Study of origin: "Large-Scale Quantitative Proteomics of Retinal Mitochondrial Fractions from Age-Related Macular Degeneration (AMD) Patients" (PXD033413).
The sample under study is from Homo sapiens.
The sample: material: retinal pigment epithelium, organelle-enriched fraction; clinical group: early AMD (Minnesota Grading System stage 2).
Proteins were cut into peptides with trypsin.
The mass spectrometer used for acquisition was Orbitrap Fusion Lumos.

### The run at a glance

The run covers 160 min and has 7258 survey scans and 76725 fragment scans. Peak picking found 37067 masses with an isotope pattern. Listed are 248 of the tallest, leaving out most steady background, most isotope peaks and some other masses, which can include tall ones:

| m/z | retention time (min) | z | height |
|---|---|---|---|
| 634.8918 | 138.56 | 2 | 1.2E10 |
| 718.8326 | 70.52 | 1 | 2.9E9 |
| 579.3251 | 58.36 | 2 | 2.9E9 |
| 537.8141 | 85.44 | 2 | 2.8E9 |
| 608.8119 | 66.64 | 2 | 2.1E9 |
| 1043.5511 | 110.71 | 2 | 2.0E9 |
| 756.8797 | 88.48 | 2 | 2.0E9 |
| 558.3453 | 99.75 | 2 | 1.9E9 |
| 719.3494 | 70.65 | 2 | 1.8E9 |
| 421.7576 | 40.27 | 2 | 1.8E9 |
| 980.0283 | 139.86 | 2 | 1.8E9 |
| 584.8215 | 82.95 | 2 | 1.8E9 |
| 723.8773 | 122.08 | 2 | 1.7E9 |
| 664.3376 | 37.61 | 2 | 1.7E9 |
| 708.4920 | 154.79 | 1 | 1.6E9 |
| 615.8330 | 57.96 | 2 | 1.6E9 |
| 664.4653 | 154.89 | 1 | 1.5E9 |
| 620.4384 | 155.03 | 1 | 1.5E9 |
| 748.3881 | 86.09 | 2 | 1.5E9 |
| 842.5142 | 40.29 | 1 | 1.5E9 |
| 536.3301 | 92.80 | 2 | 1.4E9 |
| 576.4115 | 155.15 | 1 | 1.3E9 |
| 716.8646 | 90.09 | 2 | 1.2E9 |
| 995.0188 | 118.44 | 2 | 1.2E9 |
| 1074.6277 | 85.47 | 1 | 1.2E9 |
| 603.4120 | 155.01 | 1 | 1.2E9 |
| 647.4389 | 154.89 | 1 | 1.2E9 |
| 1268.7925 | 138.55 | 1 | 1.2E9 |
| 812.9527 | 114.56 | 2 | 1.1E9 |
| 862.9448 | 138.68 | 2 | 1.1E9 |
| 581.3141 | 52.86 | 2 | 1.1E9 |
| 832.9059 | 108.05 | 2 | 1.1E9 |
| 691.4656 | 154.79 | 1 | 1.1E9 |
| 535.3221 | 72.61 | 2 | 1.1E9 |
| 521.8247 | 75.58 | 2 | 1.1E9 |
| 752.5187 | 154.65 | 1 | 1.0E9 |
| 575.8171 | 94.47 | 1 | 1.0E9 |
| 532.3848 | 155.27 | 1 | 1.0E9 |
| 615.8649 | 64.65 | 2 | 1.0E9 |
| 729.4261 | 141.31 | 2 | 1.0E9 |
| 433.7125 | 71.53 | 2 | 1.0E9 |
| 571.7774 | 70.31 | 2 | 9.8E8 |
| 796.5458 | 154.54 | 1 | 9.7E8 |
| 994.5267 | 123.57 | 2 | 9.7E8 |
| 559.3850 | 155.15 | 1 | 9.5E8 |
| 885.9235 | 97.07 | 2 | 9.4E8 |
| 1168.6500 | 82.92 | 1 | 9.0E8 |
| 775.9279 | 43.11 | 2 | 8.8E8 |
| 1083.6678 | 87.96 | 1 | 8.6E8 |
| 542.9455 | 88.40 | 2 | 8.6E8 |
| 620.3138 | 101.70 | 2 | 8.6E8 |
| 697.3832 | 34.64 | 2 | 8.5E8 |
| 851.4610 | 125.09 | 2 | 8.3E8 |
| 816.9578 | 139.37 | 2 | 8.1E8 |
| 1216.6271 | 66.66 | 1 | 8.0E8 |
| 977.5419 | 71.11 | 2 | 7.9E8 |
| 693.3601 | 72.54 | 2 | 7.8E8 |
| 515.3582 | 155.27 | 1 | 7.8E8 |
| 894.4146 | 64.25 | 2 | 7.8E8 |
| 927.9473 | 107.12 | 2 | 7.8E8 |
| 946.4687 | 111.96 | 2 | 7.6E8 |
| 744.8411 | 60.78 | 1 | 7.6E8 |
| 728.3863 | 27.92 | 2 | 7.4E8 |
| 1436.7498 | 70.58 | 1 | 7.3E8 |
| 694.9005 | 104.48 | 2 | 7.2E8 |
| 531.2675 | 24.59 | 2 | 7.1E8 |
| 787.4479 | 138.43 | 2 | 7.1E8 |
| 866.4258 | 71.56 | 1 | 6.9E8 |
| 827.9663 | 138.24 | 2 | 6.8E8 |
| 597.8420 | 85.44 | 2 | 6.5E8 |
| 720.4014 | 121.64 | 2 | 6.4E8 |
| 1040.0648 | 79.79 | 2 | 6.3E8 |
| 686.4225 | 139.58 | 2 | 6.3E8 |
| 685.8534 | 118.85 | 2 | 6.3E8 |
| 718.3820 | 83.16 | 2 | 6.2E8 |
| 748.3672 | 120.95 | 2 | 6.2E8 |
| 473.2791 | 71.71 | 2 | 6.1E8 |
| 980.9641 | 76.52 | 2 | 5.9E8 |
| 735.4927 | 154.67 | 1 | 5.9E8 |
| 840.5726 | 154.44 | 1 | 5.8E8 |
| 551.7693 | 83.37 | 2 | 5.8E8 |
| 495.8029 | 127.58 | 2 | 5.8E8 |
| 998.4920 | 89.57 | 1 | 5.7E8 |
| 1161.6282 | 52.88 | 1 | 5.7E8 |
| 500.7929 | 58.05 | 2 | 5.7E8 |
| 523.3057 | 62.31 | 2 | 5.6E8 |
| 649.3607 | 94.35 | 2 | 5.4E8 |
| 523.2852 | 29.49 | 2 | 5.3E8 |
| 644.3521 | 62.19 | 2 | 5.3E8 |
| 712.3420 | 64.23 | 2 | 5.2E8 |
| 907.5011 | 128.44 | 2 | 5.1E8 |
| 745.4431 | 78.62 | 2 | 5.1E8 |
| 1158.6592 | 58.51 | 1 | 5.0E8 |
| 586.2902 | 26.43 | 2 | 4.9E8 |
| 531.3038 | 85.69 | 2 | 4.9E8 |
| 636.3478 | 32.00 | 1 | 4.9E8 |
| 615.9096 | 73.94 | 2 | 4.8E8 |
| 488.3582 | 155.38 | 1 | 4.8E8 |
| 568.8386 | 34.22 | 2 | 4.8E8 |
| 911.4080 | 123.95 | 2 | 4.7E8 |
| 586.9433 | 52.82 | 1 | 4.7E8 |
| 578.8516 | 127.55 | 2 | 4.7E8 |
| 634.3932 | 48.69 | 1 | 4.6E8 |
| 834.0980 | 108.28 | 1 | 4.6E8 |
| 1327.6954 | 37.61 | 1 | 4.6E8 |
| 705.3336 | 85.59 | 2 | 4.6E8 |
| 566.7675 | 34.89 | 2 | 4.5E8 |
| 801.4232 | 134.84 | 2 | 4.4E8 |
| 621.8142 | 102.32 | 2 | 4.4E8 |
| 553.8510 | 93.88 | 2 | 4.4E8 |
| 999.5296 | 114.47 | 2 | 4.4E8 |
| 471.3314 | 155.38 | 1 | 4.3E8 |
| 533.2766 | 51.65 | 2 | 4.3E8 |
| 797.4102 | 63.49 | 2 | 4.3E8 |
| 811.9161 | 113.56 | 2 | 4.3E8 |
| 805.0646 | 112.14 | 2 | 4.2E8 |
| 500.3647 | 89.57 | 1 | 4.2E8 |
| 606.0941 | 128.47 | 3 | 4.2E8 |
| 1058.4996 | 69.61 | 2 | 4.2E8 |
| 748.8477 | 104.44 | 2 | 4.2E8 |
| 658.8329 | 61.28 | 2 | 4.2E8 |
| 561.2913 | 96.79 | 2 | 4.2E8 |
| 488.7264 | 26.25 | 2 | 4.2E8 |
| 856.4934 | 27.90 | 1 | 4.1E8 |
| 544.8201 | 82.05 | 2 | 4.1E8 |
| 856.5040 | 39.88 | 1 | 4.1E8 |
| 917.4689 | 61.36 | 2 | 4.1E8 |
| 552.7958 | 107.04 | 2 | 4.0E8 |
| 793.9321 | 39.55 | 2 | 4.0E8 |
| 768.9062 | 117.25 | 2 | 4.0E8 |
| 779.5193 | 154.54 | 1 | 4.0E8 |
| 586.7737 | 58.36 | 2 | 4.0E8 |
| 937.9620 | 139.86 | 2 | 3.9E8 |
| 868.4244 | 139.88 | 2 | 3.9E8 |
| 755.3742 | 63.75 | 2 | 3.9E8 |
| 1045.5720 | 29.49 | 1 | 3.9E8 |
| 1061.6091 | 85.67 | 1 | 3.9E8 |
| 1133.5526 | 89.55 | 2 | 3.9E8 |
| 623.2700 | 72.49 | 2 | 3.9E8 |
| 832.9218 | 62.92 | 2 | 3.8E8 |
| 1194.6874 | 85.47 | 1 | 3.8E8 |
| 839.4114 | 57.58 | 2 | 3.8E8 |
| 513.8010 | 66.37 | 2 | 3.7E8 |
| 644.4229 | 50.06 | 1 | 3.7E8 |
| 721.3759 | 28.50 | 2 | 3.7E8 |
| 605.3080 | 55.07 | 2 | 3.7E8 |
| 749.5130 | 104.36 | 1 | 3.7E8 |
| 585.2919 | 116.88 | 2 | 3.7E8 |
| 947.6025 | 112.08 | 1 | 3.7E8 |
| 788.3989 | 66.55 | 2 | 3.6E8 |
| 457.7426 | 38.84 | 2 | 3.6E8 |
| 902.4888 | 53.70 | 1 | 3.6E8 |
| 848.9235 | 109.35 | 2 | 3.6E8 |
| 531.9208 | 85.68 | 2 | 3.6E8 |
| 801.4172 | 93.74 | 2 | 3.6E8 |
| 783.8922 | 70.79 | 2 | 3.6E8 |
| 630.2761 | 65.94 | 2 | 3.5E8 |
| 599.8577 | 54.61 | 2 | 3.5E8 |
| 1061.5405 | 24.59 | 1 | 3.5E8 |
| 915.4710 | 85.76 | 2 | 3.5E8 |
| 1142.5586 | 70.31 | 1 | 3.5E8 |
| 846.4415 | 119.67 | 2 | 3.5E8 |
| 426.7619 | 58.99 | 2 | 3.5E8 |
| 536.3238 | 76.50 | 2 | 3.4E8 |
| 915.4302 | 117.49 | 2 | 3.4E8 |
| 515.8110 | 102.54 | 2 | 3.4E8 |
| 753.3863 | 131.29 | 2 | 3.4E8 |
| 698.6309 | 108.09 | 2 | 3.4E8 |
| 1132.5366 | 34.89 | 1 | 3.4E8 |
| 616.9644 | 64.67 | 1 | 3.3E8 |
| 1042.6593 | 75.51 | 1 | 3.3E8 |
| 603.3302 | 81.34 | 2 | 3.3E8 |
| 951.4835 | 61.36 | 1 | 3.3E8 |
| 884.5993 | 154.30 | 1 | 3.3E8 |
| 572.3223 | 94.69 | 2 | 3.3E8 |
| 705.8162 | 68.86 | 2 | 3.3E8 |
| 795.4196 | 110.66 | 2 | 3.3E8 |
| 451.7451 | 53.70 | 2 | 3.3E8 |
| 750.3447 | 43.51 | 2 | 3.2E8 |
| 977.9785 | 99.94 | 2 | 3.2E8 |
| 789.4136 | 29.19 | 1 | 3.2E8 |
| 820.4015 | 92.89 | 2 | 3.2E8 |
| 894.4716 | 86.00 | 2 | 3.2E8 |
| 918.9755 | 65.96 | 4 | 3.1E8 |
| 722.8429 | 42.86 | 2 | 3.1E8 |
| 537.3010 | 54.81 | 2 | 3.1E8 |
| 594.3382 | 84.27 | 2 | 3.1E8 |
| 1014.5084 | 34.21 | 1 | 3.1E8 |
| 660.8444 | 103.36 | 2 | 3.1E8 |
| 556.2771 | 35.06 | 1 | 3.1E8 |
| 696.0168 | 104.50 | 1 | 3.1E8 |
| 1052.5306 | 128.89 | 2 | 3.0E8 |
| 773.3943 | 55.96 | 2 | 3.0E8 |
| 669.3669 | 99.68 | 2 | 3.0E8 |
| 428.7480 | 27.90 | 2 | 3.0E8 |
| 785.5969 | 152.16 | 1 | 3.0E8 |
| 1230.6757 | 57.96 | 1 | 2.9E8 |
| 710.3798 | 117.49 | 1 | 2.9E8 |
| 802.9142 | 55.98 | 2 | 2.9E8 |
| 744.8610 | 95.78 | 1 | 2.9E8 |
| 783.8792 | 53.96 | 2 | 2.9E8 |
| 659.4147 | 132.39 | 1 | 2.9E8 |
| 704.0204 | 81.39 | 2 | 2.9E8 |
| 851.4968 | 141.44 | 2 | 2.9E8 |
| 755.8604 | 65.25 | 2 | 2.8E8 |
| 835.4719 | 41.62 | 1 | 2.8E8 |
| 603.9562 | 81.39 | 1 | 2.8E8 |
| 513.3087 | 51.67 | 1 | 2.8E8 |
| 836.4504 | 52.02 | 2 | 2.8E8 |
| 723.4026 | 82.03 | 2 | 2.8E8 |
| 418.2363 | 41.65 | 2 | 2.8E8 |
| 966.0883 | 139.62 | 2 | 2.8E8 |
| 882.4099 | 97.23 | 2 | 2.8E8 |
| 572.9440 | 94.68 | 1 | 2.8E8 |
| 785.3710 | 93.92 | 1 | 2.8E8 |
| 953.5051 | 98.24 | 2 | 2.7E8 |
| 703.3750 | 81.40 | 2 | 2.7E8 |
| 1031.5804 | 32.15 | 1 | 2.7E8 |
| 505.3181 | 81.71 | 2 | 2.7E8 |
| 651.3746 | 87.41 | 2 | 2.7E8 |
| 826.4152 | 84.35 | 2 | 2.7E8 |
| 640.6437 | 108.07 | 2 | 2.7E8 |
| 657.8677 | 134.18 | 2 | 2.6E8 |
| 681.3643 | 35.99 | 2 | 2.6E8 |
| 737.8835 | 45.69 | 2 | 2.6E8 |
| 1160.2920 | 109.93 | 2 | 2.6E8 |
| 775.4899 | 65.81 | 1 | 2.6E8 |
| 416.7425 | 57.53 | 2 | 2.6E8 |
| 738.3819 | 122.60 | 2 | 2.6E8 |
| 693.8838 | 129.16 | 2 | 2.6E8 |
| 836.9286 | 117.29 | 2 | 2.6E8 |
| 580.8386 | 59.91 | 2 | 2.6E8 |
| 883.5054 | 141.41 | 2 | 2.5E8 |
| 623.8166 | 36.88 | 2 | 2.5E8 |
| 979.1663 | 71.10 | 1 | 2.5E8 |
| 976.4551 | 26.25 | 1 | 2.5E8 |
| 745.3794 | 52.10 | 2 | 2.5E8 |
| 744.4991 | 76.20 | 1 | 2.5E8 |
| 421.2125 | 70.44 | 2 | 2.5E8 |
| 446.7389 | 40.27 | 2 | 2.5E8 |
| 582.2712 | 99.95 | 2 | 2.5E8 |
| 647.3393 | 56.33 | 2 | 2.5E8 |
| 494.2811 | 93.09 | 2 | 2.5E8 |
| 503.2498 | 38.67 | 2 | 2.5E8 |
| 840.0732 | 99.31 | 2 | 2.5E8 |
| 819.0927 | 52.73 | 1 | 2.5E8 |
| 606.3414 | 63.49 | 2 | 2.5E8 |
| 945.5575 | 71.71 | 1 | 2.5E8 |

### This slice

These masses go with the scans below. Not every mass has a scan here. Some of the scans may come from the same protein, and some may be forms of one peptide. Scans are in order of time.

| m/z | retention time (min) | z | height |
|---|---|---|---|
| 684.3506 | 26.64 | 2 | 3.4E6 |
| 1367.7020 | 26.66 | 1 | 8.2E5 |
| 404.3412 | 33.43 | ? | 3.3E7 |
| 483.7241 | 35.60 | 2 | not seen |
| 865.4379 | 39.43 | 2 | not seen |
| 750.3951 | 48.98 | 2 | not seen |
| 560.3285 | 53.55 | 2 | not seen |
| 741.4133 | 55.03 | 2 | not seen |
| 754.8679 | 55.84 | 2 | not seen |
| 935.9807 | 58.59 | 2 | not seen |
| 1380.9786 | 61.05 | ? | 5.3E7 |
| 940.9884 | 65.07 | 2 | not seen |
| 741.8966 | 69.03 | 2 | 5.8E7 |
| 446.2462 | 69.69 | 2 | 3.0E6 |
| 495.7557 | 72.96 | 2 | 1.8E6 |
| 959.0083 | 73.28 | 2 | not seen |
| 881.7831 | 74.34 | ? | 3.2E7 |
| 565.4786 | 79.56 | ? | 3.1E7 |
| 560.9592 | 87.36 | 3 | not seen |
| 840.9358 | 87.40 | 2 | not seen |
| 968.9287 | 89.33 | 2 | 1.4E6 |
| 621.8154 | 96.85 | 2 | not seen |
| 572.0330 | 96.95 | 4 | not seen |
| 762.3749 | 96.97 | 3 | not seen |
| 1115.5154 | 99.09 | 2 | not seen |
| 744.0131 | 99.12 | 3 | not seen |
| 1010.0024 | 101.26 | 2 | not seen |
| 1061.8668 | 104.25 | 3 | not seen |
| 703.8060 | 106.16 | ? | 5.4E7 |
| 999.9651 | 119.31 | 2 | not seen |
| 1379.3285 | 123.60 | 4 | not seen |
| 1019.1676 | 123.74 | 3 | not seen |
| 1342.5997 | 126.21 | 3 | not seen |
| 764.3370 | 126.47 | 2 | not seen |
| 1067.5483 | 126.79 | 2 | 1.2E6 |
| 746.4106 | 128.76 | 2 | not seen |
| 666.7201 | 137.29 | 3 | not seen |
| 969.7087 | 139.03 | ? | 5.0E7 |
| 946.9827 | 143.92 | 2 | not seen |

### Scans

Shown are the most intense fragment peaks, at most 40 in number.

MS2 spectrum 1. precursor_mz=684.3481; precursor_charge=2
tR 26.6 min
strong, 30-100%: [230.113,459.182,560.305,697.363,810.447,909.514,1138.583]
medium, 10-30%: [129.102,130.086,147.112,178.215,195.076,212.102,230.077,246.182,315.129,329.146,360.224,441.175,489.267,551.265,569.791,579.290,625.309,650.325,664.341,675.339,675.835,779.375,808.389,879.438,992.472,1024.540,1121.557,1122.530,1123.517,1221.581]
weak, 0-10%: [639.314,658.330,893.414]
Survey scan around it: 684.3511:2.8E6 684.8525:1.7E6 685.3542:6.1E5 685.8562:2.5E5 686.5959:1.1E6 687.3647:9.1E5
Peak annotations: 147.112 = y1 +K; 246.182 = y2 +V; 360.224 = y3 +N; 489.267 = y4 +E; 560.305 = y5 +A; 697.363 = y6 +H; 810.447 = y7 +L; 909.514 = y8 +V; 1024.540 = y9 +D; 1138.583 = y10 +N; 569.791 = y10^2+; 230.113 = b2 +TQ; 459.182 = b4 +ND; 808.389 = b7 +VLH; 879.438 = b8 +A; 1221.581 = b11 +ENV; 129.102 = y1-H2O; 130.086 = y1-NH3; 1121.557 = y10-NH3; 625.309 = y11-NH3^2+; 212.102 = b2-H2O; 441.175 = b4-H2O; 675.339 = prec-H2O^2+; 675.835 = prec-NH3^2+; 230.077 = internal ND; 315.129 = internal AEN; 329.146 = internal NDV
Match: TQNDVLHAENVK
Match confidence: confident, 99%
From: Radixin (RDX, P35241)

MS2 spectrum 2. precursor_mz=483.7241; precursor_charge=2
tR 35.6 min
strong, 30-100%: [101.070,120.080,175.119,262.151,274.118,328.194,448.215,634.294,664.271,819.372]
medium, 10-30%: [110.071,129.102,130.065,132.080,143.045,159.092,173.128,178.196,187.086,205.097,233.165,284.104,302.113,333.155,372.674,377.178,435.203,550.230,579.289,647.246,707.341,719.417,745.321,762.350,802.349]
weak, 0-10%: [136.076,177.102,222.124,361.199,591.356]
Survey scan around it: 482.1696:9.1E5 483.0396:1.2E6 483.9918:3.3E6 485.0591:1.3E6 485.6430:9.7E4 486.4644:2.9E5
Peak annotations: 175.119 = y1 +R; 262.151 = y2 +S; 377.178 = y3 +D; 448.215 = y4 +A; 634.294 = y5 +W; 762.350 = y6 +Q; 819.372 = y7 +G; 205.097 = b2 +FG; 333.155 = b3 +Q; 745.321 = y6-NH3; 372.674 = y6-H2O^2+; 802.349 = y7-NH3; 187.086 = b2-H2O; 177.102 = a2; 101.070 = imm Q; 120.080 = imm F; 159.092 = imm W
Match: FGQWADSR
Match confidence: confident, 99%
From: Homer protein homolog 3 (HOMER3, Q9NSC5) (or a close relative)

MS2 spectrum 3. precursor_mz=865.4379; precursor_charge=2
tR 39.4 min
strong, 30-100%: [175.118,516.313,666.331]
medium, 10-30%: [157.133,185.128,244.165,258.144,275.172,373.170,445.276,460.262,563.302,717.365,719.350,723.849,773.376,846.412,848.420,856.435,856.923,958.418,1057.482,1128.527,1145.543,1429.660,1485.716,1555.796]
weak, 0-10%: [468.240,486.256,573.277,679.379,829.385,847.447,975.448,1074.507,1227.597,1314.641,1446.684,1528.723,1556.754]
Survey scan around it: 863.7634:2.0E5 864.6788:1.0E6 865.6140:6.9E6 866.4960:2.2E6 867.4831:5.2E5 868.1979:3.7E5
Peak annotations: 175.118 = y1 +R; 460.262 = y3 +RE; 717.365 = y5 +QE; 846.412 = y6 +E; 975.448 = y7 +E; 1074.507 = y8 +V; 1145.543 = y9 +A; 573.277 = y9^2+; 666.331 = y11^2+ +SV; 1446.684 = y12 +D; 723.849 = y12^2+; 773.376 = y13^2+ +V; 185.128 = b2 +AI; 486.256 = b5 +VDS; 829.385 = y6-NH3; 958.418 = y7-NH3; 1057.482 = y8-NH3; 1128.527 = y9-NH3; 1227.597 = y10-NH3; 1314.641 = y11-NH3; 1429.660 = y12-NH3; 1528.723 = y13-NH3; 468.240 = b5-H2O; 157.133 = a2; 856.435 = prec-H2O^2+; 856.923 = prec-NH3^2+; 258.144 = internal SVA; 373.170 = internal DSVA
Match: AIVDSVAVEEQERER
Match confidence: confident, 99%
From: Protein EFR3 homolog B (EFR3B, Q9Y2G0)

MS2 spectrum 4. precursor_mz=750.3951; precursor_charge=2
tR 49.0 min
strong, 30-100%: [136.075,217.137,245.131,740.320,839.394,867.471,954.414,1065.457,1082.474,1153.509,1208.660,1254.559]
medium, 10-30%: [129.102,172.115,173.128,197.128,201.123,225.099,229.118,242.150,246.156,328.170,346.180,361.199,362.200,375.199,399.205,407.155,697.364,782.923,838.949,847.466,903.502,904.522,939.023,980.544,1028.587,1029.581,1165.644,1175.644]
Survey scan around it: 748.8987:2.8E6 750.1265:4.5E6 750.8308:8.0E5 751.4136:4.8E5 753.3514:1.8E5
Peak annotations: 697.364 = y6; 867.471 = y8 +AV; 980.544 = y9 +L; 1208.660 = y11 +DL; 407.155 = b3 +YQD; 129.102 = y1-H2O; 136.075 = imm Y
Match: YQDLLAVEHQGVK
Match confidence: fairly confident, 90%
From: SET domain-containing protein 9 (SETD9, Q8NE22)
Likely interfering peptide: MLTAQDVSYDEAR (2+), giving 245.131 = b2; 246.156 = y2; 346.180 = b3; 375.199 = y3; 740.320 = y6; 954.414 = y8; 1082.474 = y9; 1153.509 = y10; 1254.559 = y11

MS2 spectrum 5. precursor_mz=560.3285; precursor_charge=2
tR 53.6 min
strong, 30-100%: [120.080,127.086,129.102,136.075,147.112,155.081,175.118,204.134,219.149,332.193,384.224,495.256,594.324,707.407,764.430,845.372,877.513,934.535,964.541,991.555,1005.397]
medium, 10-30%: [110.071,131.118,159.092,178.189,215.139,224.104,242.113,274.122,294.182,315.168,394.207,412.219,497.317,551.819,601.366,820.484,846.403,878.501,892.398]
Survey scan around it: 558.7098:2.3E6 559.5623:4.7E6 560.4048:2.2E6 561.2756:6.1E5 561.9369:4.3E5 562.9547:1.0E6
Peak annotations: 175.118 = y1 +R; 601.366 = y5; 764.430 = y6 +Y; 877.513 = y7 +L; 934.535 = y8 +G; 991.555 = y9 +G; 551.819 = prec-NH3^2+; 136.075 = imm Y
Match: KGGLYAELIR
Match confidence: confident, 99%
From: Mitochondrial potassium channel ATP-binding subunit (ABCB8, Q9NUT2)
Likely interfering peptide: GPSGLLVYQGK (2+), giving 147.112 = y1; 155.081 = b2; 204.134 = y2; 242.113 = b3; 332.193 = y3; 412.219 = b5; 495.256 = y4; 594.324 = y5; 707.407 = y6; 964.541 = y9

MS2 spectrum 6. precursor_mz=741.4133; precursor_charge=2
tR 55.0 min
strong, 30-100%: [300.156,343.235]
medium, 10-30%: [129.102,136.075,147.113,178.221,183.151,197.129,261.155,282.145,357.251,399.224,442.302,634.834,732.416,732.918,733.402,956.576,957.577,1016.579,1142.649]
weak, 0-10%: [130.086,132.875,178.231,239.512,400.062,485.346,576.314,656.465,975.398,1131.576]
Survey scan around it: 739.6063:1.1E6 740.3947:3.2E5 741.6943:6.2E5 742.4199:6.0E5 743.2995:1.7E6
Peak annotations: 147.113 = y1 +K; 357.251 = y3 +PL; 485.346 = y4 +K; 956.576 = y9; 1142.649 = y11 +GE; 129.102 = y1-H2O; 130.086 = y1-NH3; 732.416 = prec-H2O^2+; 282.145 = internal LGE-H2O; 300.156 = internal LGE; 732.918 = prec-H2O^2+ isotope
Match: EPLGEDSVGLKPLK
Match confidence: fairly confident, 90%
From: Neurogenic locus notch homolog protein 1 (NOTCH1, P46531)

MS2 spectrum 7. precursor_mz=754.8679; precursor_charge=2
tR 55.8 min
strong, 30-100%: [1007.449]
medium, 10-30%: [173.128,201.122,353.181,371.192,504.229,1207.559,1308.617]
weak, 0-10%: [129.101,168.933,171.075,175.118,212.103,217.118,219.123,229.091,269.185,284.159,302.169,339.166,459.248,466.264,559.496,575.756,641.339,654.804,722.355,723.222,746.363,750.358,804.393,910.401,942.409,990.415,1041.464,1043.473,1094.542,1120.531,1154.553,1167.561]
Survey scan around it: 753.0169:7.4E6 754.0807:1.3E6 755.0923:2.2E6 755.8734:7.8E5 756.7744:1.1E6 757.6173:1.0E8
Peak annotations: 175.118 = y1 +R; 459.248 = y3 +HF; 750.358 = y5 +YQ; 910.401 = y6 +C(+57.02); 1007.449 = y7 +P; 504.229 = y7^2+; 1120.531 = y8 +L; 1207.559 = y9 +S; 1308.617 = y10 +T; 654.804 = y10^2+; 201.122 = b2 +SL; 302.169 = b3 +T; 990.415 = y7-NH3; 284.159 = b3-H2O; 371.192 = b4-H2O; 173.128 = a2; 746.363 = prec-NH3^2+
Match: SLTSLPC(+57.02)YQHFR
Match confidence: confident, 99%
From: Membrane frizzled-related protein (MFRP, Q9BY79)

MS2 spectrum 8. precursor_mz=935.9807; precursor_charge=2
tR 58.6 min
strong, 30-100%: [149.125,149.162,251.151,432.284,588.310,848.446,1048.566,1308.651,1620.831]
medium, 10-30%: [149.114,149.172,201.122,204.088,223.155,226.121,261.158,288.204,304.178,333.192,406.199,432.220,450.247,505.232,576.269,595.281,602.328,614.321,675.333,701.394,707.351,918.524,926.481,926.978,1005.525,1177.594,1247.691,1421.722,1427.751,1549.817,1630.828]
Peak annotations: 614.321 = y6; 848.446 = y8 +PH; 1048.566 = y10 +SI; 1177.594 = y11 +E; 1308.651 = y12 +M; 1421.722 = y13 +L; 1620.831 = y15 +AQ; 251.151 = b2 +HL; 450.247 = b4 +AQ; 304.178 = b3-H2O; 1005.525 = b9-H2O; 223.155 = a2; 926.978 = prec-H2O^2+
Match: HLAQLMESIPHSPGPTR
Match confidence: fairly confident, 90%
From: Glutaminyl-peptide cyclotransferase-like protein (QPCTL, Q9NXS2)

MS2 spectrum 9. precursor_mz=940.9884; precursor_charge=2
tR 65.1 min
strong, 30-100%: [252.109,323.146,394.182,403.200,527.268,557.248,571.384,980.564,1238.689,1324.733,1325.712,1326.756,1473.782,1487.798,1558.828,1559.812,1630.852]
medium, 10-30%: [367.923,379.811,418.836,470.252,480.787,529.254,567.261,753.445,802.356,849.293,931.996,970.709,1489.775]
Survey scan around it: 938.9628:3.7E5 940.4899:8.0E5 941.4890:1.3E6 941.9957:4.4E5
Peak annotations: 470.252 = y4; 527.268 = y5 +G; 753.445 = y7 +LL; 980.564 = y9 +NI; 1324.733 = y13; 1487.798 = y14 +Y; 1558.828 = y15 +A; 252.109 = b3 +GGH; 323.146 = b4 +A; 394.182 = b5 +A; 557.248 = b6 +Y; 802.356 = b9 +SSA; 529.254 = a6; 931.996 = prec-H2O^2+
Match: GGHAAYSSAVNILLGHGTR
Match confidence: confident, 99%
From: NPC intracellular cholesterol transporter 1 (NPC1, O15118)

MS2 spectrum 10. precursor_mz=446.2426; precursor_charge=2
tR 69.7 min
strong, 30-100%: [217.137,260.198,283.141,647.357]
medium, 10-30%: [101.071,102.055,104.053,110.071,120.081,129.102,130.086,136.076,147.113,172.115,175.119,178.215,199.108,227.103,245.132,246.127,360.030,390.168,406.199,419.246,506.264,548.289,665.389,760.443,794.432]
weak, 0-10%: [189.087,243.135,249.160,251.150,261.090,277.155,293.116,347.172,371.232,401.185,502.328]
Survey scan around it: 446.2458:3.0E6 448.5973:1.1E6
Peak annotations: 175.119 = y1 +R; 419.246 = y3 +ML; 548.289 = y4 +E; 647.357 = y5 +V; 760.443 = y6 +I; 245.132 = b2 +MI; 217.137 = a2; 102.055 = imm E; 104.053 = imm M
Match: MIVEMLR
Match confidence: confident, 99%
From: Phosphorylase b kinase regulatory subunit alpha, skeletal muscle isoform (PHKA1, P46020) (or a close relative)

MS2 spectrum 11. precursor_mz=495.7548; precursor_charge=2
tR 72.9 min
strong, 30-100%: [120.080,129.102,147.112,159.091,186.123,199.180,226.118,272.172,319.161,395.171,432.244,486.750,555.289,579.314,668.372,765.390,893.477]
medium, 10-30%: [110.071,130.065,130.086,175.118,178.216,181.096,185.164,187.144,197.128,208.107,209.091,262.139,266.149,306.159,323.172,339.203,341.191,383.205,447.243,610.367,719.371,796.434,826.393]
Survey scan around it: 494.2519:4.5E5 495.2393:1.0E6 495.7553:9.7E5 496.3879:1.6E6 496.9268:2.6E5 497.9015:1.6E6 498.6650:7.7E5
Peak annotations: 147.112 = y1 +K; 262.139 = y2 +D; 319.161 = y3 +G; 432.244 = y4 +L; 579.314 = y5 +F; 765.390 = y6 +W; 226.118 = b2 +QP; 129.102 = y1-H2O; 130.086 = y1-NH3; 208.107 = b2-H2O; 209.091 = b2-NH3; 395.171 = b3-NH3; 826.393 = b7-H2O; 486.750 = prec-H2O^2+; 120.080 = imm F; 159.091 = imm W
Match: QPWFLGDK
Match confidence: confident, 99%
From: Glutathione S-transferase Mu 2 (GSTM2, P28161)

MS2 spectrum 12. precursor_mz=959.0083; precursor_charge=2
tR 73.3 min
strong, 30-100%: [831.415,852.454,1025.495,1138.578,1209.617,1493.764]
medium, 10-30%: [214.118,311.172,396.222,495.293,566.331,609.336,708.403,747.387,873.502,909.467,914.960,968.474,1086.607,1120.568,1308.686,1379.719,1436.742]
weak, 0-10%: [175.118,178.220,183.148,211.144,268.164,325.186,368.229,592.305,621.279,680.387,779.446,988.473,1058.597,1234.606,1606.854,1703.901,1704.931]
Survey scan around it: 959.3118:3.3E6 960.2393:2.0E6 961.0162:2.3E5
Peak annotations: 175.118 = y1 +R; 621.279 = y6; 831.415 = y8 +PL; 968.474 = y9 +H; 1025.495 = y10 +G; 1138.578 = y11 +L; 1209.617 = y12 +A; 1308.686 = y13 +V; 1379.719 = y14 +A; 1436.742 = y15 +G; 1493.764 = y16 +G; 747.387 = y16^2+; 1606.854 = y17 +L; 1703.901 = y18 +P; 852.454 = y18^2+; 909.467 = y19^2+ +N; 214.118 = b2 +VN; 311.172 = b3 +P; 609.336 = b7; 708.403 = b8 +V; 779.446 = b9 +A; 1086.607 = b12 +LGH; 1120.568 = y11-H2O; 592.305 = b7-NH3; 183.148 = internal PL-CO; 211.144 = internal PL; 268.164 = internal PLG; 325.186 = internal NPL; 396.222 = internal PLGGA; 495.293 = internal PLGGAV
Match: VNPLGGAVALGHPLGC(+57.02)TGAR
Match confidence: confident, 99%
From: 3-ketoacyl-CoA thiolase, peroxisomal (ACAA1, P09110)

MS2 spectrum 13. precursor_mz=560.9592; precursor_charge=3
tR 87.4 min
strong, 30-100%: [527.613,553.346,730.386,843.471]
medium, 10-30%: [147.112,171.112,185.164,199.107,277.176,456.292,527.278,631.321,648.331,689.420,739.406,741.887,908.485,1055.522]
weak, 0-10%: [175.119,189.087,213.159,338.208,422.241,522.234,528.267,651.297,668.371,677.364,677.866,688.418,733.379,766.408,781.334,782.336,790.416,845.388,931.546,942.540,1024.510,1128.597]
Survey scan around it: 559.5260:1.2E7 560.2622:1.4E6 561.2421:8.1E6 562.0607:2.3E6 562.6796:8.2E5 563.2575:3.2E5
Peak annotations: 147.112 = y1 +K; 845.388 = y6; 1055.522 = y8 +PL; 528.267 = y8^2+; 677.364 = y11^2+ +GLK; 741.887 = y12^2+ +E; 790.416 = y13^2+ +P; 527.278 = y13^3+; 199.107 = b2 +TP; 733.379 = y12-NH3^2+; 171.112 = a2; 527.613 = y13^3+ isotope; 677.866 = y11^2+ isotope
Match: TPEGLKPLDC(+57.02)FYLK
Match confidence: fairly confident, 90%
From: Myelin regulatory factor (MYRF, Q9Y2G1)

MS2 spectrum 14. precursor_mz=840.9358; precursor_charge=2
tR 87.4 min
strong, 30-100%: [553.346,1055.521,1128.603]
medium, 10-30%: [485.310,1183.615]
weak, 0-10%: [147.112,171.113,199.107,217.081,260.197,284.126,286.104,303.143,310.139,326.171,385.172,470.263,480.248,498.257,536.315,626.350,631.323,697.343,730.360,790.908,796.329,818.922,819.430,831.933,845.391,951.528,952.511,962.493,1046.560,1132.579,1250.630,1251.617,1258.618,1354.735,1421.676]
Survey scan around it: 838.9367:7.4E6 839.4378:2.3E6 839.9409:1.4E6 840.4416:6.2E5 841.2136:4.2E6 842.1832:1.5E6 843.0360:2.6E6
The same neutral mass as scan 13, at another charge and at about the same time. Recurring here: scan 13's b2, y1, y6 and y8.
Peak annotations: 147.112 = y1 +K; 260.197 = y2 +L; 730.360 = y5 +C(+57.02)FY; 845.391 = y6 +D; 1055.521 = y8 +PL; 1183.615 = y9 +K; 199.107 = b2 +TP; 385.172 = b4 +EG; 498.257 = b5 +L; 626.350 = b6 +K; 951.528 = b9 +PLD; 1258.618 = b11 +C(+57.02)F; 1421.676 = b12 +Y; 310.139 = b3-H2O; 480.248 = b5-H2O; 171.113 = a2; 470.263 = a5; 831.933 = prec-H2O^2+; 284.126 = internal PEG; 326.171 = internal PLD; 796.329 = internal PLDC(+57.02)FY
Match: TPEGLKPLDC(+57.02)FYLK
Match confidence: confident, 99%
From: Myelin regulatory factor (MYRF, Q9Y2G1)

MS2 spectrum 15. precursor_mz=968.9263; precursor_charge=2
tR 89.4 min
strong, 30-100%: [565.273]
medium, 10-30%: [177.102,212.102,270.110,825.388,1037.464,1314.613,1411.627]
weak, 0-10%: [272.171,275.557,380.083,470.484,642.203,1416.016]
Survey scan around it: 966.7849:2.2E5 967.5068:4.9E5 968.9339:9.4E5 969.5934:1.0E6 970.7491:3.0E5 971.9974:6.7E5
Peak annotations: 565.273 = y5; 825.388 = y7 +PY; 1037.464 = y9 +PD; 1411.627 = y12 +PNY; 177.102 = a2; 212.102 = internal PN
Match: GFFSSPNYPDPYPPNTH
Match confidence: fairly confident, 90%
From: Membrane frizzled-related protein (MFRP, Q9BY79)

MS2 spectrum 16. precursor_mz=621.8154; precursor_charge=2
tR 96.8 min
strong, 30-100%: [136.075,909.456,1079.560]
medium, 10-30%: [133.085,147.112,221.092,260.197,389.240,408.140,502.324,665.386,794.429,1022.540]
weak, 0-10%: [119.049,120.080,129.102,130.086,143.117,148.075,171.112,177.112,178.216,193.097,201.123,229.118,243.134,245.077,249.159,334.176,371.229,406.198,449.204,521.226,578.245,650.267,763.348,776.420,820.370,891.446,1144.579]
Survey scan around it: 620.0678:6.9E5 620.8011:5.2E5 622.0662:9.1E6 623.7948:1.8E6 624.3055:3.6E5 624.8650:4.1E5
Peak annotations: 147.112 = y1 +K; 260.197 = y2 +L; 389.240 = y3 +E; 502.324 = y4 +L; 665.386 = y5 +Y; 794.429 = y6 +E; 909.456 = y7 +D; 1022.540 = y8 +I; 1079.560 = y9 +G; 221.092 = b2 +YG; 334.176 = b3 +I; 449.204 = b4 +D; 578.245 = b5 +E; 129.102 = y1-H2O; 130.086 = y1-NH3; 371.229 = y3-H2O; 776.420 = y6-H2O; 891.446 = y7-H2O; 193.097 = a2; 143.117 = internal GI-CO; 171.112 = internal GI; 201.123 = internal ID-CO; 229.118 = internal ID; 243.134 = internal LE; 245.077 = internal DE; 406.198 = internal EYL; 408.140 = internal DEY; 521.226 = internal IDEY; 136.075 = imm Y
Match: YGIDEYLELK
Match confidence: confident, 99%
From: Succinate-semialdehyde dehydrogenase, mitochondrial (ALDH5A1, P51649)

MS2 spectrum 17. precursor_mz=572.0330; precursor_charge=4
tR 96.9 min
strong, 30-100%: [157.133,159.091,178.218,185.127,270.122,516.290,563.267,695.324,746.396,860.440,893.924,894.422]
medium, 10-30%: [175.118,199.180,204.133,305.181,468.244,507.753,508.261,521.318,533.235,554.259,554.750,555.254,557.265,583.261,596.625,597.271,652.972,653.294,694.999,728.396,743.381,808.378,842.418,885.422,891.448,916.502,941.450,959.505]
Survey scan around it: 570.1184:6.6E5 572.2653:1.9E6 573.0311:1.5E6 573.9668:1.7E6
Peak annotations: 204.133 = y2 +GK; 305.181 = y3 +T; 468.244 = y4 +Y; 728.396 = y6 +LF; 891.448 = y7 +Y; 743.381 = y12^2+; 893.924 = y15^2+ +GED; 185.127 = b2 +AI; 885.422 = y15-NH3^2+; 157.133 = a2; 159.091 = imm W; 894.422 = y15^2+ isotope
Match: AIQWGEDGRPFHYLFYTGK
Match confidence: fairly confident, 90%
From: Small ribosomal subunit protein uS9m (MRPS9, P82933)

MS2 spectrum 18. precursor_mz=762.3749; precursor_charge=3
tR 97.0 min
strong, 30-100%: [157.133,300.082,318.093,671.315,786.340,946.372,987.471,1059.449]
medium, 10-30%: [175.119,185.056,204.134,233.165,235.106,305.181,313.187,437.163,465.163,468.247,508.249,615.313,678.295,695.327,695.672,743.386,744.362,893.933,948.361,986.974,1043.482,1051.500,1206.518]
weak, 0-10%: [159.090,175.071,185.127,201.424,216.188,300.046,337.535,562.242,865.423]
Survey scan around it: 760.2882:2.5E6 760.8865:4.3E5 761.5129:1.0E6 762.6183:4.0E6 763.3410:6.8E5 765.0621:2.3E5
The same neutral mass as scan 17, at another charge and at about the same time. The peaks in common include that scan's b2, y2, y3, y4, y12^2+ and y15^2+.
Peak annotations: 204.134 = y2 +GK; 305.181 = y3 +T; 468.247 = y4 +Y; 615.313 = y5 +F; 743.386 = y12^2+; 865.423 = y14^2+ +ED; 893.933 = y15^2+ +G; 986.974 = y16^2+ +W; 185.127 = b2 +AI; 313.187 = b3 +Q; 157.133 = a2; 159.090 = imm W; 987.471 = y16^2+ isotope
Match: AIQWGEDGRPFHYLFYTGK
Match confidence: confident, 99%
From: Small ribosomal subunit protein uS9m (MRPS9, P82933)
Likely interfering peptide: DSDFLC(+57.02)DYGFER (2+), giving 175.119 = y1; 318.093 = b3; 465.163 = b4; 508.249 = y4; 671.315 = y5; 786.340 = y6; 946.372 = y7; 1206.518 = y9

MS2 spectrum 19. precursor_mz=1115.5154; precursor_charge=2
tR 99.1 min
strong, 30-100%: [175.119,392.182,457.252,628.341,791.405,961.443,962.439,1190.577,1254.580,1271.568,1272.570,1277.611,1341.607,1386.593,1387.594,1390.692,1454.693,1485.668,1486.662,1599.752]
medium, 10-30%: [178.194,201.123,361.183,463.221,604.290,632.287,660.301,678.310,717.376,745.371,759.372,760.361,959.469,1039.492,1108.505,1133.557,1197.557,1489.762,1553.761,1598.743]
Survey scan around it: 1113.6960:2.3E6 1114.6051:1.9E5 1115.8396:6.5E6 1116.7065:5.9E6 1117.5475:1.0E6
Peak annotations: 175.119 = y1 +R; 457.252 = y4 +GPQ; 961.443 = y8; 1108.505 = y9 +F; 1271.568 = y10 +Y; 1386.593 = y11 +D; 1485.668 = y12 +V; 1598.743 = y13 +L; 632.287 = b5; 745.371 = b6 +L; 959.469 = b8 +VD; 604.290 = a5; 717.376 = a6; 962.439 = y8 isotope; 1272.570 = y10 isotope
Match: IMYSHLVDYFPEYDGPQR
Match confidence: fairly confident, 90%
From: Guanine nucleotide-binding protein G(q) subunit alpha (GNAQ, P50148)
Likely interfering peptide: DLYANTVLSGGTTM(+15.99)YPGIADR (2+), giving 361.183 = y3; 392.182 = b3; 463.221 = b4; 628.341 = y6; 678.310 = b6; 791.405 = y7; 1039.492 = y9; 1197.557 = y11; 1254.580 = y12; 1341.607 = y13; 1454.693 = y14; 1553.761 = y15

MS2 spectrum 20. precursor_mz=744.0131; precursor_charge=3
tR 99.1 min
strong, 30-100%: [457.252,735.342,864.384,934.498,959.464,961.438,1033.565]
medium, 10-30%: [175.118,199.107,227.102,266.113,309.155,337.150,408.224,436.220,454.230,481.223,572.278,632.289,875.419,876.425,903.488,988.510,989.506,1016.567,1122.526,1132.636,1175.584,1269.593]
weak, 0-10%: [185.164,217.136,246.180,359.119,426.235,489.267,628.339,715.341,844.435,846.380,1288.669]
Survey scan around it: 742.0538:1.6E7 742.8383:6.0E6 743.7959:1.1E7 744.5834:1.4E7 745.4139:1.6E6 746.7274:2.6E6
The same neutral mass as scan 19, in a different charge state and at about the same time. Shared peaks include that scan's b5, b8, y1, y4 and y8.
Peak annotations: 175.118 = y1 +R; 457.252 = y4 +GPQ; 572.278 = y5 +D; 735.342 = y6 +Y; 864.384 = y7 +E; 961.438 = y8 +P; 481.223 = y8^2+; 632.289 = b5; 844.435 = b7 +LV; 959.464 = b8 +D; 1122.526 = b9 +Y; 1269.593 = b10 +F; 846.380 = y7-H2O; 217.136 = a2; 199.107 = internal PE-CO; 227.102 = internal PE
Match: IMYSHLVDYFPEYDGPQR
Match confidence: confident, 99%
From: Guanine nucleotide-binding protein G(q) subunit alpha (GNAQ, P50148)

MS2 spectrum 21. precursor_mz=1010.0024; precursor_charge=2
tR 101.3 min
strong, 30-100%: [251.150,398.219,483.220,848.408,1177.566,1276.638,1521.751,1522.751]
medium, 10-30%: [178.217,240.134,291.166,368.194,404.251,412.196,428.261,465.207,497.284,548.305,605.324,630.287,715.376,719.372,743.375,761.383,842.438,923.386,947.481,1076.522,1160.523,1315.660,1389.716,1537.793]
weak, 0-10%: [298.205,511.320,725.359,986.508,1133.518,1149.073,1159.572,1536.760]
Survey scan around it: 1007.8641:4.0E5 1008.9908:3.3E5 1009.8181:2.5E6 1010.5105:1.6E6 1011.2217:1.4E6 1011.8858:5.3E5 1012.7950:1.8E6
Peak annotations: 291.166 = y3 +GSK; 404.251 = y4 +L; 548.305 = y6 +GS; 605.324 = y7 +G; 719.372 = y8 +N; 848.408 = y9 +E; 947.481 = y10 +V; 1076.522 = y11 +E; 1177.566 = y12 +T; 1276.638 = y13 +V; 1389.716 = y14 +L; 240.134 = b2 +(-17.03)-QK; 368.194 = b4 +GA; 483.220 = b5 +D; 630.287 = b6 +F; 743.375 = b7 +L; 842.438 = b8 +V; 1159.572 = y12-H2O; 465.207 = b5-H2O; 725.359 = b7-H2O; 715.376 = a7
Match: (-17.03)-QKGADFLVTEVENGGSLGSK
Match confidence: confident, 99%
From: Pyruvate kinase PKM (PKM, P14618)

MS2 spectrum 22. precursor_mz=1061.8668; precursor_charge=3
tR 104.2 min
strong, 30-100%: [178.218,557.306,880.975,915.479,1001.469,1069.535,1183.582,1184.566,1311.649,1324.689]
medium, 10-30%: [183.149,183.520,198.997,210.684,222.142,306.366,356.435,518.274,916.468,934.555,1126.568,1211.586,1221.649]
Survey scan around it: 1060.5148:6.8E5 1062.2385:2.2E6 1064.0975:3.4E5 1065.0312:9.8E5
Peak annotations: 557.306 = y6; 915.479 = y10; 1069.535 = y12 +PG; 1126.568 = y13 +G; 1183.582 = y14 +G; 1311.649 = y16 +GA; 1001.469 = b8; 1211.586 = b10 +PI; 1324.689 = b11 +I
Match: KELEQVC(+57.02)NPIISGLYQGAGGPGPGGFGAQGPK
Match confidence: fairly confident, 90%
From: Heat shock 70 kDa protein 1A (HSPA1A, P0DMV8)

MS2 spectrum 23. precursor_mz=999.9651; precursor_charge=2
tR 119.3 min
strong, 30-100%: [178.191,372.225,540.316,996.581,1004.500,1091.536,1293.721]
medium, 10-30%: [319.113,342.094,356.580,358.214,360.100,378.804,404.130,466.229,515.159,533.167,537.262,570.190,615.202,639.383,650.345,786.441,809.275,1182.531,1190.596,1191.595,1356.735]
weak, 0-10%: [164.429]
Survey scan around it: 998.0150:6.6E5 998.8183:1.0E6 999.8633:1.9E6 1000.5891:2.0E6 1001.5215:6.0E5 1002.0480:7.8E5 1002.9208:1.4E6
Peak annotations: 372.225 = y4; 540.316 = y6 +PA; 639.383 = y7 +V; 786.441 = y8 +F; 996.581 = y10 +PL; 1293.721 = y13 +PAE; 360.100 = b3 +EDD; 342.094 = b3-H2O; 358.214 = internal PLF
Match: EDDC(+57.02)WPAEPLFVPAPGAK
Match confidence: fairly confident, 90%
From: Beta,beta-carotene 15,15'-dioxygenase (BCO1, Q9HAY6)

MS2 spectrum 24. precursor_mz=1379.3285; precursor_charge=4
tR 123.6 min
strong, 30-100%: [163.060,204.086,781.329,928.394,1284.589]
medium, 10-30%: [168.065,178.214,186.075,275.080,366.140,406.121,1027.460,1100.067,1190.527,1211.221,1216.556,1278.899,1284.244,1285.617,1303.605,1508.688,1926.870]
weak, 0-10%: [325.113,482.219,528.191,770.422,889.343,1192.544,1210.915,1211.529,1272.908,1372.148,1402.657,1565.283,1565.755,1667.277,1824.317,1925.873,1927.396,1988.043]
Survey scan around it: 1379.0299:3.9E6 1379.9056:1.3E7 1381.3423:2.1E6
Peak annotations: 482.219 = y3 +FC(+57.02)R; 781.329 = y6 +PSD; 928.394 = y7 +F; 1027.460 = y8 +V; 1190.527 = y9 +Y; 1303.605 = y10 +L; 1402.657 = y11 +V; 1100.067 = y18^2+; 1285.617 = y21^2+ +SFH; 275.080 = b2 +C(+57.02)N; 406.121 = b3 +M; 168.065 = oxonium HexNAc-2H2O; 186.075 = oxonium HexNAc-H2O; 204.086 = oxonium HexNAc; 366.140 = oxonium HexHexNAc; 528.191 = oxonium Hex2HexNAc; 1216.556 = Y0^3+; 1284.244 = Y1^3+; 1824.317 = Y0^2+; 1925.873 = Y1^2+; 1284.589 = Y1^3+ isotope
Match: C(+57.02)NMIN(+1864.63)GTDGDSFHPLITKDEVLYVFPSDFC(+57.02)R with an M+2 precursor
Match confidence: fairly confident, 90%
From: Lysosome membrane protein 2 (SCARB2, Q14108)

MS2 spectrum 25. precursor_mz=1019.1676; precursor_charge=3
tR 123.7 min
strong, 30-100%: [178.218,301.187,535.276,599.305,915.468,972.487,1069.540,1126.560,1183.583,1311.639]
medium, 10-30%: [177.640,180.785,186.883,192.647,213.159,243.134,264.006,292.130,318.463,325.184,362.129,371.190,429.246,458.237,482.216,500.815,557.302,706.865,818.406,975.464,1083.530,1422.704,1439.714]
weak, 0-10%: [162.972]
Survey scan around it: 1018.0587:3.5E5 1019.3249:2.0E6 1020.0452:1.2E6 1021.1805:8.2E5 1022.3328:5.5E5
Compared with scan 22, the neutral mass is about 128.10 Da lighter. The peaks in common include that scan's y6, y10, y12, y13, y14 and y16.
Peak annotations: 301.187 = y3 +GPK; 429.246 = y4 +Q; 557.302 = y6 +GA; 818.406 = y9 +GGF; 915.468 = y10 +P; 458.237 = y10^2+; 972.487 = y11 +G; 1069.540 = y12 +P; 535.276 = y12^2+; 1126.560 = y13 +G; 1183.583 = y14 +G; 1311.639 = y16 +GA; 1439.714 = y17 +Q; 243.134 = b2 +EL; 599.305 = b5 +EQV; 292.130 = internal YQ; 325.184 = internal NPI; 371.190 = internal LEQ
Match: ELEQVC(+57.02)NPIISGLYQGAGGPGPGGFGAQGPK
Match confidence: fairly confident, 90%
From: Heat shock 70 kDa protein 1A (HSPA1A, P0DMV8)

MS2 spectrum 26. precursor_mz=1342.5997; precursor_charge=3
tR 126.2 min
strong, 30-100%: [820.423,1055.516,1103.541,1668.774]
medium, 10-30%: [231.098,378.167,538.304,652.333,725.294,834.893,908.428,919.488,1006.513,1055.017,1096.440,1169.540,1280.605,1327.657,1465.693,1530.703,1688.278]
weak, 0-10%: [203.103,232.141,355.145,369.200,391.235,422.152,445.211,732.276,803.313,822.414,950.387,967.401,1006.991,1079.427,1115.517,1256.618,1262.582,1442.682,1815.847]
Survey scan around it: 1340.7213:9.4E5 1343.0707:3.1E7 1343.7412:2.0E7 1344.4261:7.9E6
Peak annotations: 232.141 = y2 +GR; 369.200 = y3 +H; 652.333 = y5 +PW; 820.423 = y7 +PA; 919.488 = y8 +V; 1256.618 = y11 +SYS; 1327.657 = y12 +A; 1442.682 = y13 +D; 1668.774 = y15 +PE; 834.893 = y15^2+; 1815.847 = y16 +F; 908.428 = y16^2+; 1055.017 = y19^2+ +PPV; 1103.541 = y20^2+ +P; 1280.605 = y23^2+ +PPC(+57.02); 1465.693 = y27^2+; 231.098 = b2 +TE; 378.167 = b3 +F; 967.401 = b8; 1096.440 = b9 +E; 203.103 = a2; 355.145 = internal PPC(+57.02); 391.235 = internal PPPV; 422.152 = internal FC(+57.02)N; 445.211 = internal PAFE; 538.304 = internal PPPVF; 1055.516 = y19^2+ isotope
Match: TEFC(+57.02)NPAFEPESGPPC(+57.02)PPPVFPEDASYSVPAPWHGR
Match confidence: confident, 99%
From: Membrane frizzled-related protein (MFRP, Q9BY79)

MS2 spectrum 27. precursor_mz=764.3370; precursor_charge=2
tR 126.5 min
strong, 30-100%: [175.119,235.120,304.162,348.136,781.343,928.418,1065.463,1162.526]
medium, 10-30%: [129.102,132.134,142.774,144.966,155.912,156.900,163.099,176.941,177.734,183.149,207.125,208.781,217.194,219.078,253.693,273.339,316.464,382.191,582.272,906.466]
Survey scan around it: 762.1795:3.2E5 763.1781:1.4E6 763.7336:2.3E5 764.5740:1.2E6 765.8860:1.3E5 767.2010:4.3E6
Peak annotations: 175.119 = y1 +R; 304.162 = y2 +E; 781.343 = y6; 928.418 = y7 +F; 1065.463 = y8 +H; 1162.526 = y9 +P; 219.078 = b2 +MS; 348.136 = b3-H2O; 207.125 = internal PH-CO; 235.120 = internal PH
Match: MSFPHFYQADER
Match confidence: confident, 99%
From: Lysosome membrane protein 2 (SCARB2, Q14108)

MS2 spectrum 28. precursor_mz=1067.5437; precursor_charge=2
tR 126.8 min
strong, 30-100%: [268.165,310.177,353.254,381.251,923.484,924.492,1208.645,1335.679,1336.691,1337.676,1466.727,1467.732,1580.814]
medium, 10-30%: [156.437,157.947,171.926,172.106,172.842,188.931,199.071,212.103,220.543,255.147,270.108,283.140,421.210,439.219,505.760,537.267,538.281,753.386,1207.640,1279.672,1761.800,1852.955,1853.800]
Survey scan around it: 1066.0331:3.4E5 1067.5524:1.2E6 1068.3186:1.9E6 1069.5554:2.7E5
Peak annotations: 310.177 = y2 +YK; 439.219 = y3 +E; 538.281 = y4 +V; 923.484 = y8; 1207.640 = y11 +GNL; 1335.679 = y13 +GA; 1466.727 = y14 +M; 421.210 = y3-H2O; 199.071 = b2-H2O; 270.108 = b3-H2O; 537.267 = b6-H2O; 1337.676 = b15-H2O; 268.165 = internal PGL; 381.251 = internal PGLI; 1208.645 = y11 isotope
Match: DTAPGLIMGAGNLGSQLVEYK
Match confidence: fairly confident, 90%
From: VPS10 domain-containing receptor SorCS2 (SORCS2, Q96PQ0)

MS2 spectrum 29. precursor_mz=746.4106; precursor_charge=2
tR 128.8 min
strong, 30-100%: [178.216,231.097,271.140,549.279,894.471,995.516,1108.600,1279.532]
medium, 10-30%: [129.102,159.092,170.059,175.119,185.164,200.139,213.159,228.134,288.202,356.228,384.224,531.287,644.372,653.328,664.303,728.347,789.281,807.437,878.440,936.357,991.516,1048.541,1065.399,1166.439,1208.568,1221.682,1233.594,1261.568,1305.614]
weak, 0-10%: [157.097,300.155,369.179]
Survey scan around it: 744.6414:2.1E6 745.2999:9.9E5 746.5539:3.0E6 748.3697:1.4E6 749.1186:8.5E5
Peak annotations: 175.119 = y1 +R; 288.202 = y2 +L; 531.287 = y4 +NE; 644.372 = y5 +I; 807.437 = y6 +Y; 894.471 = y7 +S; 995.516 = y8 +T; 1108.600 = y9 +L; 1221.682 = y10 +I; 157.097 = b2 +GV; 271.140 = b3 +N; 384.224 = b4 +I; 129.102 = a2; 356.228 = a4; 200.139 = internal NI-CO; 228.134 = internal NI
Match: GVNILTSYINELR
Match confidence: confident, 99%
From: Spatacsin (SPG11, Q96JI7)

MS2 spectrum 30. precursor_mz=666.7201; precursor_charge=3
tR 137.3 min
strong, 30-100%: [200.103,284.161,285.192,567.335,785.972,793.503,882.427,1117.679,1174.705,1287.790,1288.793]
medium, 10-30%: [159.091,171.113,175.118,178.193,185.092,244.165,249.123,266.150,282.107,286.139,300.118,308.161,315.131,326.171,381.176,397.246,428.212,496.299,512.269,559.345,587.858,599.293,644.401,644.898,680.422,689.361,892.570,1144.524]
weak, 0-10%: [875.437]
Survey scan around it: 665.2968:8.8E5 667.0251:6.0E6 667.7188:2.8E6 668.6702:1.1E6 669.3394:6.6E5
Peak annotations: 175.118 = y1 +R; 496.299 = y4 +HLA; 567.335 = y5 +A; 680.422 = y6 +L; 793.503 = y7 +L; 892.570 = y8 +V; 1117.679 = y10 +PQ; 559.345 = y10^2+; 1174.705 = y11 +G; 587.858 = y11^2+; 1287.790 = y12 +I; 644.401 = y12^2+; 785.972 = y15^2+ +PSV; 200.103 = b3 +AAG; 428.212 = b5 +ID; 171.113 = internal GI; 185.092 = internal PS; 266.150 = internal PSV-H2O; 282.107 = internal DPS-H2O; 284.161 = internal PSV; 286.139 = internal GID; 300.118 = internal DPS; 326.171 = internal IDP; 397.246 = internal PSVI; 644.898 = y12^2+ isotope; 1288.793 = y12 isotope
Match: AAGIDPSVIGPQVLLAHLAR
Match confidence: confident, 99%
From: Cytochrome P450 2U1 (CYP2U1, Q7Z449)

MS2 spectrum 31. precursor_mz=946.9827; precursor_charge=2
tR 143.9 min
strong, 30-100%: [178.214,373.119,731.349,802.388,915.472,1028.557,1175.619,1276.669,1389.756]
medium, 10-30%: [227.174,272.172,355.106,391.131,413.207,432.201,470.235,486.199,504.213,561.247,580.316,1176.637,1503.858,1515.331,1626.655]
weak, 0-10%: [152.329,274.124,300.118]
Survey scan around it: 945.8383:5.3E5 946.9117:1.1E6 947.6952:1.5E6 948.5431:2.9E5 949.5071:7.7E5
Peak annotations: 272.172 = y2 +PR; 432.201 = y3 +C(+57.02); 561.247 = y4 +E; 731.349 = y6 +GI; 802.388 = y7 +A; 915.472 = y8 +L; 1028.557 = y9 +L; 1175.619 = y10 +F; 1276.669 = y11 +T; 1389.756 = y12 +I; 391.131 = b3 +ETC(+57.02); 504.213 = b4 +L; 373.119 = b3-H2O; 486.199 = b4-H2O; 227.174 = internal LI; 274.124 = internal C(+57.02)L
Match: ETC(+57.02)LITFLLAGIEC(+57.02)PR
Match confidence: confident, 99%
From: Staphylococcal nuclease domain-containing protein 1 (SND1, Q7KZF4)

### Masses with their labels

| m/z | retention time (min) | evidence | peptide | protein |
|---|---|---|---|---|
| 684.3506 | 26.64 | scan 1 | TQNDVLHAENVK | RDX |
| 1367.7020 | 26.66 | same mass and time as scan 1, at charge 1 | TQNDVLHAENVK | RDX |
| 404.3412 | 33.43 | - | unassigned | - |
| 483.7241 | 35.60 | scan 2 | FGQWADSR | HOMER3 (or a close relative) |
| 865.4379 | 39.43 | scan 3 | AIVDSVAVEEQERER | EFR3B |
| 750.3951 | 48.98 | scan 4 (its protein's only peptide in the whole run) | YQDLLAVEHQGVK | SETD9 (rests on one peptide) |
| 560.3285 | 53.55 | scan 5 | KGGLYAELIR | ABCB8 |
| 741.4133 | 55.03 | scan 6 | EPLGEDSVGLKPLK | NOTCH1 |
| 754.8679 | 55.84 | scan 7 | SLTSLPC(+57.02)YQHFR | MFRP |
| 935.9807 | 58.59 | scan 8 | HLAQLMESIPHSPGPTR | QPCTL |
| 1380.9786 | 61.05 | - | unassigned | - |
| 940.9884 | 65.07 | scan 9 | GGHAAYSSAVNILLGHGTR | NPC1 |
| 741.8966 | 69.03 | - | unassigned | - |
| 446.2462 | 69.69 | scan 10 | MIVEMLR | PHKA1 (or a close relative) |
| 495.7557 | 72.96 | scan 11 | QPWFLGDK | GSTM2 |
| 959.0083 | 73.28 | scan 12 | VNPLGGAVALGHPLGC(+57.02)TGAR | ACAA1 |
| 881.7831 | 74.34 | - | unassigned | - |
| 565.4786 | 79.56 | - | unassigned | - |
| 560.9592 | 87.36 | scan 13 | TPEGLKPLDC(+57.02)FYLK | MYRF |
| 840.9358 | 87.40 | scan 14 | TPEGLKPLDC(+57.02)FYLK | MYRF |
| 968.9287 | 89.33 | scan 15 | GFFSSPNYPDPYPPNTH | MFRP |
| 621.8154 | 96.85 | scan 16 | YGIDEYLELK | ALDH5A1 |
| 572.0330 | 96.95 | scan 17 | AIQWGEDGRPFHYLFYTGK | MRPS9 |
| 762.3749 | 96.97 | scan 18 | AIQWGEDGRPFHYLFYTGK | MRPS9 |
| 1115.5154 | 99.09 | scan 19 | IMYSHLVDYFPEYDGPQR | GNAQ |
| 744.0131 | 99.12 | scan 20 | IMYSHLVDYFPEYDGPQR | GNAQ |
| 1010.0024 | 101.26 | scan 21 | (-17.03)-QKGADFLVTEVENGGSLGSK | PKM |
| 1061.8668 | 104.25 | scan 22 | KELEQVC(+57.02)NPIISGLYQGAGGPGPGGFGAQGPK | HSPA1A |
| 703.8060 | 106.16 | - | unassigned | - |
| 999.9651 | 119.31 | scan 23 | EDDC(+57.02)WPAEPLFVPAPGAK | BCO1 |
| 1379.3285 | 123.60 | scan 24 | C(+57.02)NMIN(+1864.63)GTDGDSFHPLITKDEVLYVFPSDFC(+57.02)R with an M+2 precursor | SCARB2 |
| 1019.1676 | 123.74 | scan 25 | ELEQVC(+57.02)NPIISGLYQGAGGPGPGGFGAQGPK | HSPA1A |
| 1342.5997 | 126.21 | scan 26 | TEFC(+57.02)NPAFEPESGPPC(+57.02)PPPVFPEDASYSVPAPWHGR | MFRP |
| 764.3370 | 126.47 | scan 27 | MSFPHFYQADER | SCARB2 |
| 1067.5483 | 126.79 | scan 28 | DTAPGLIMGAGNLGSQLVEYK | SORCS2 |
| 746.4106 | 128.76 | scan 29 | GVNILTSYINELR | SPG11 |
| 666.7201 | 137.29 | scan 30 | AAGIDPSVIGPQVLLAHLAR | CYP2U1 |
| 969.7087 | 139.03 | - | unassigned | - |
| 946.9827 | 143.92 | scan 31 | ETC(+57.02)LITFLLAGIEC(+57.02)PR | SND1 |

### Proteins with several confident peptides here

- Scans 7, 15 and 26: 3 peptides of Membrane frizzled-related protein (MFRP, Q9BY79). These scans cover residues 19-54, 153-169 and 506-517 of its 579 residues.
- Scans 22 and 25: 2 peptides of Heat shock 70 kDa protein 1A (HSPA1A, P0DMV8). These scans cover residues 597-628 of its 641 residues.
- Scans 24 and 27: 2 peptides of Lysosome membrane protein 2 (SCARB2, Q14108). These scans cover residues 245-275 and 337-348 of its 478 residues.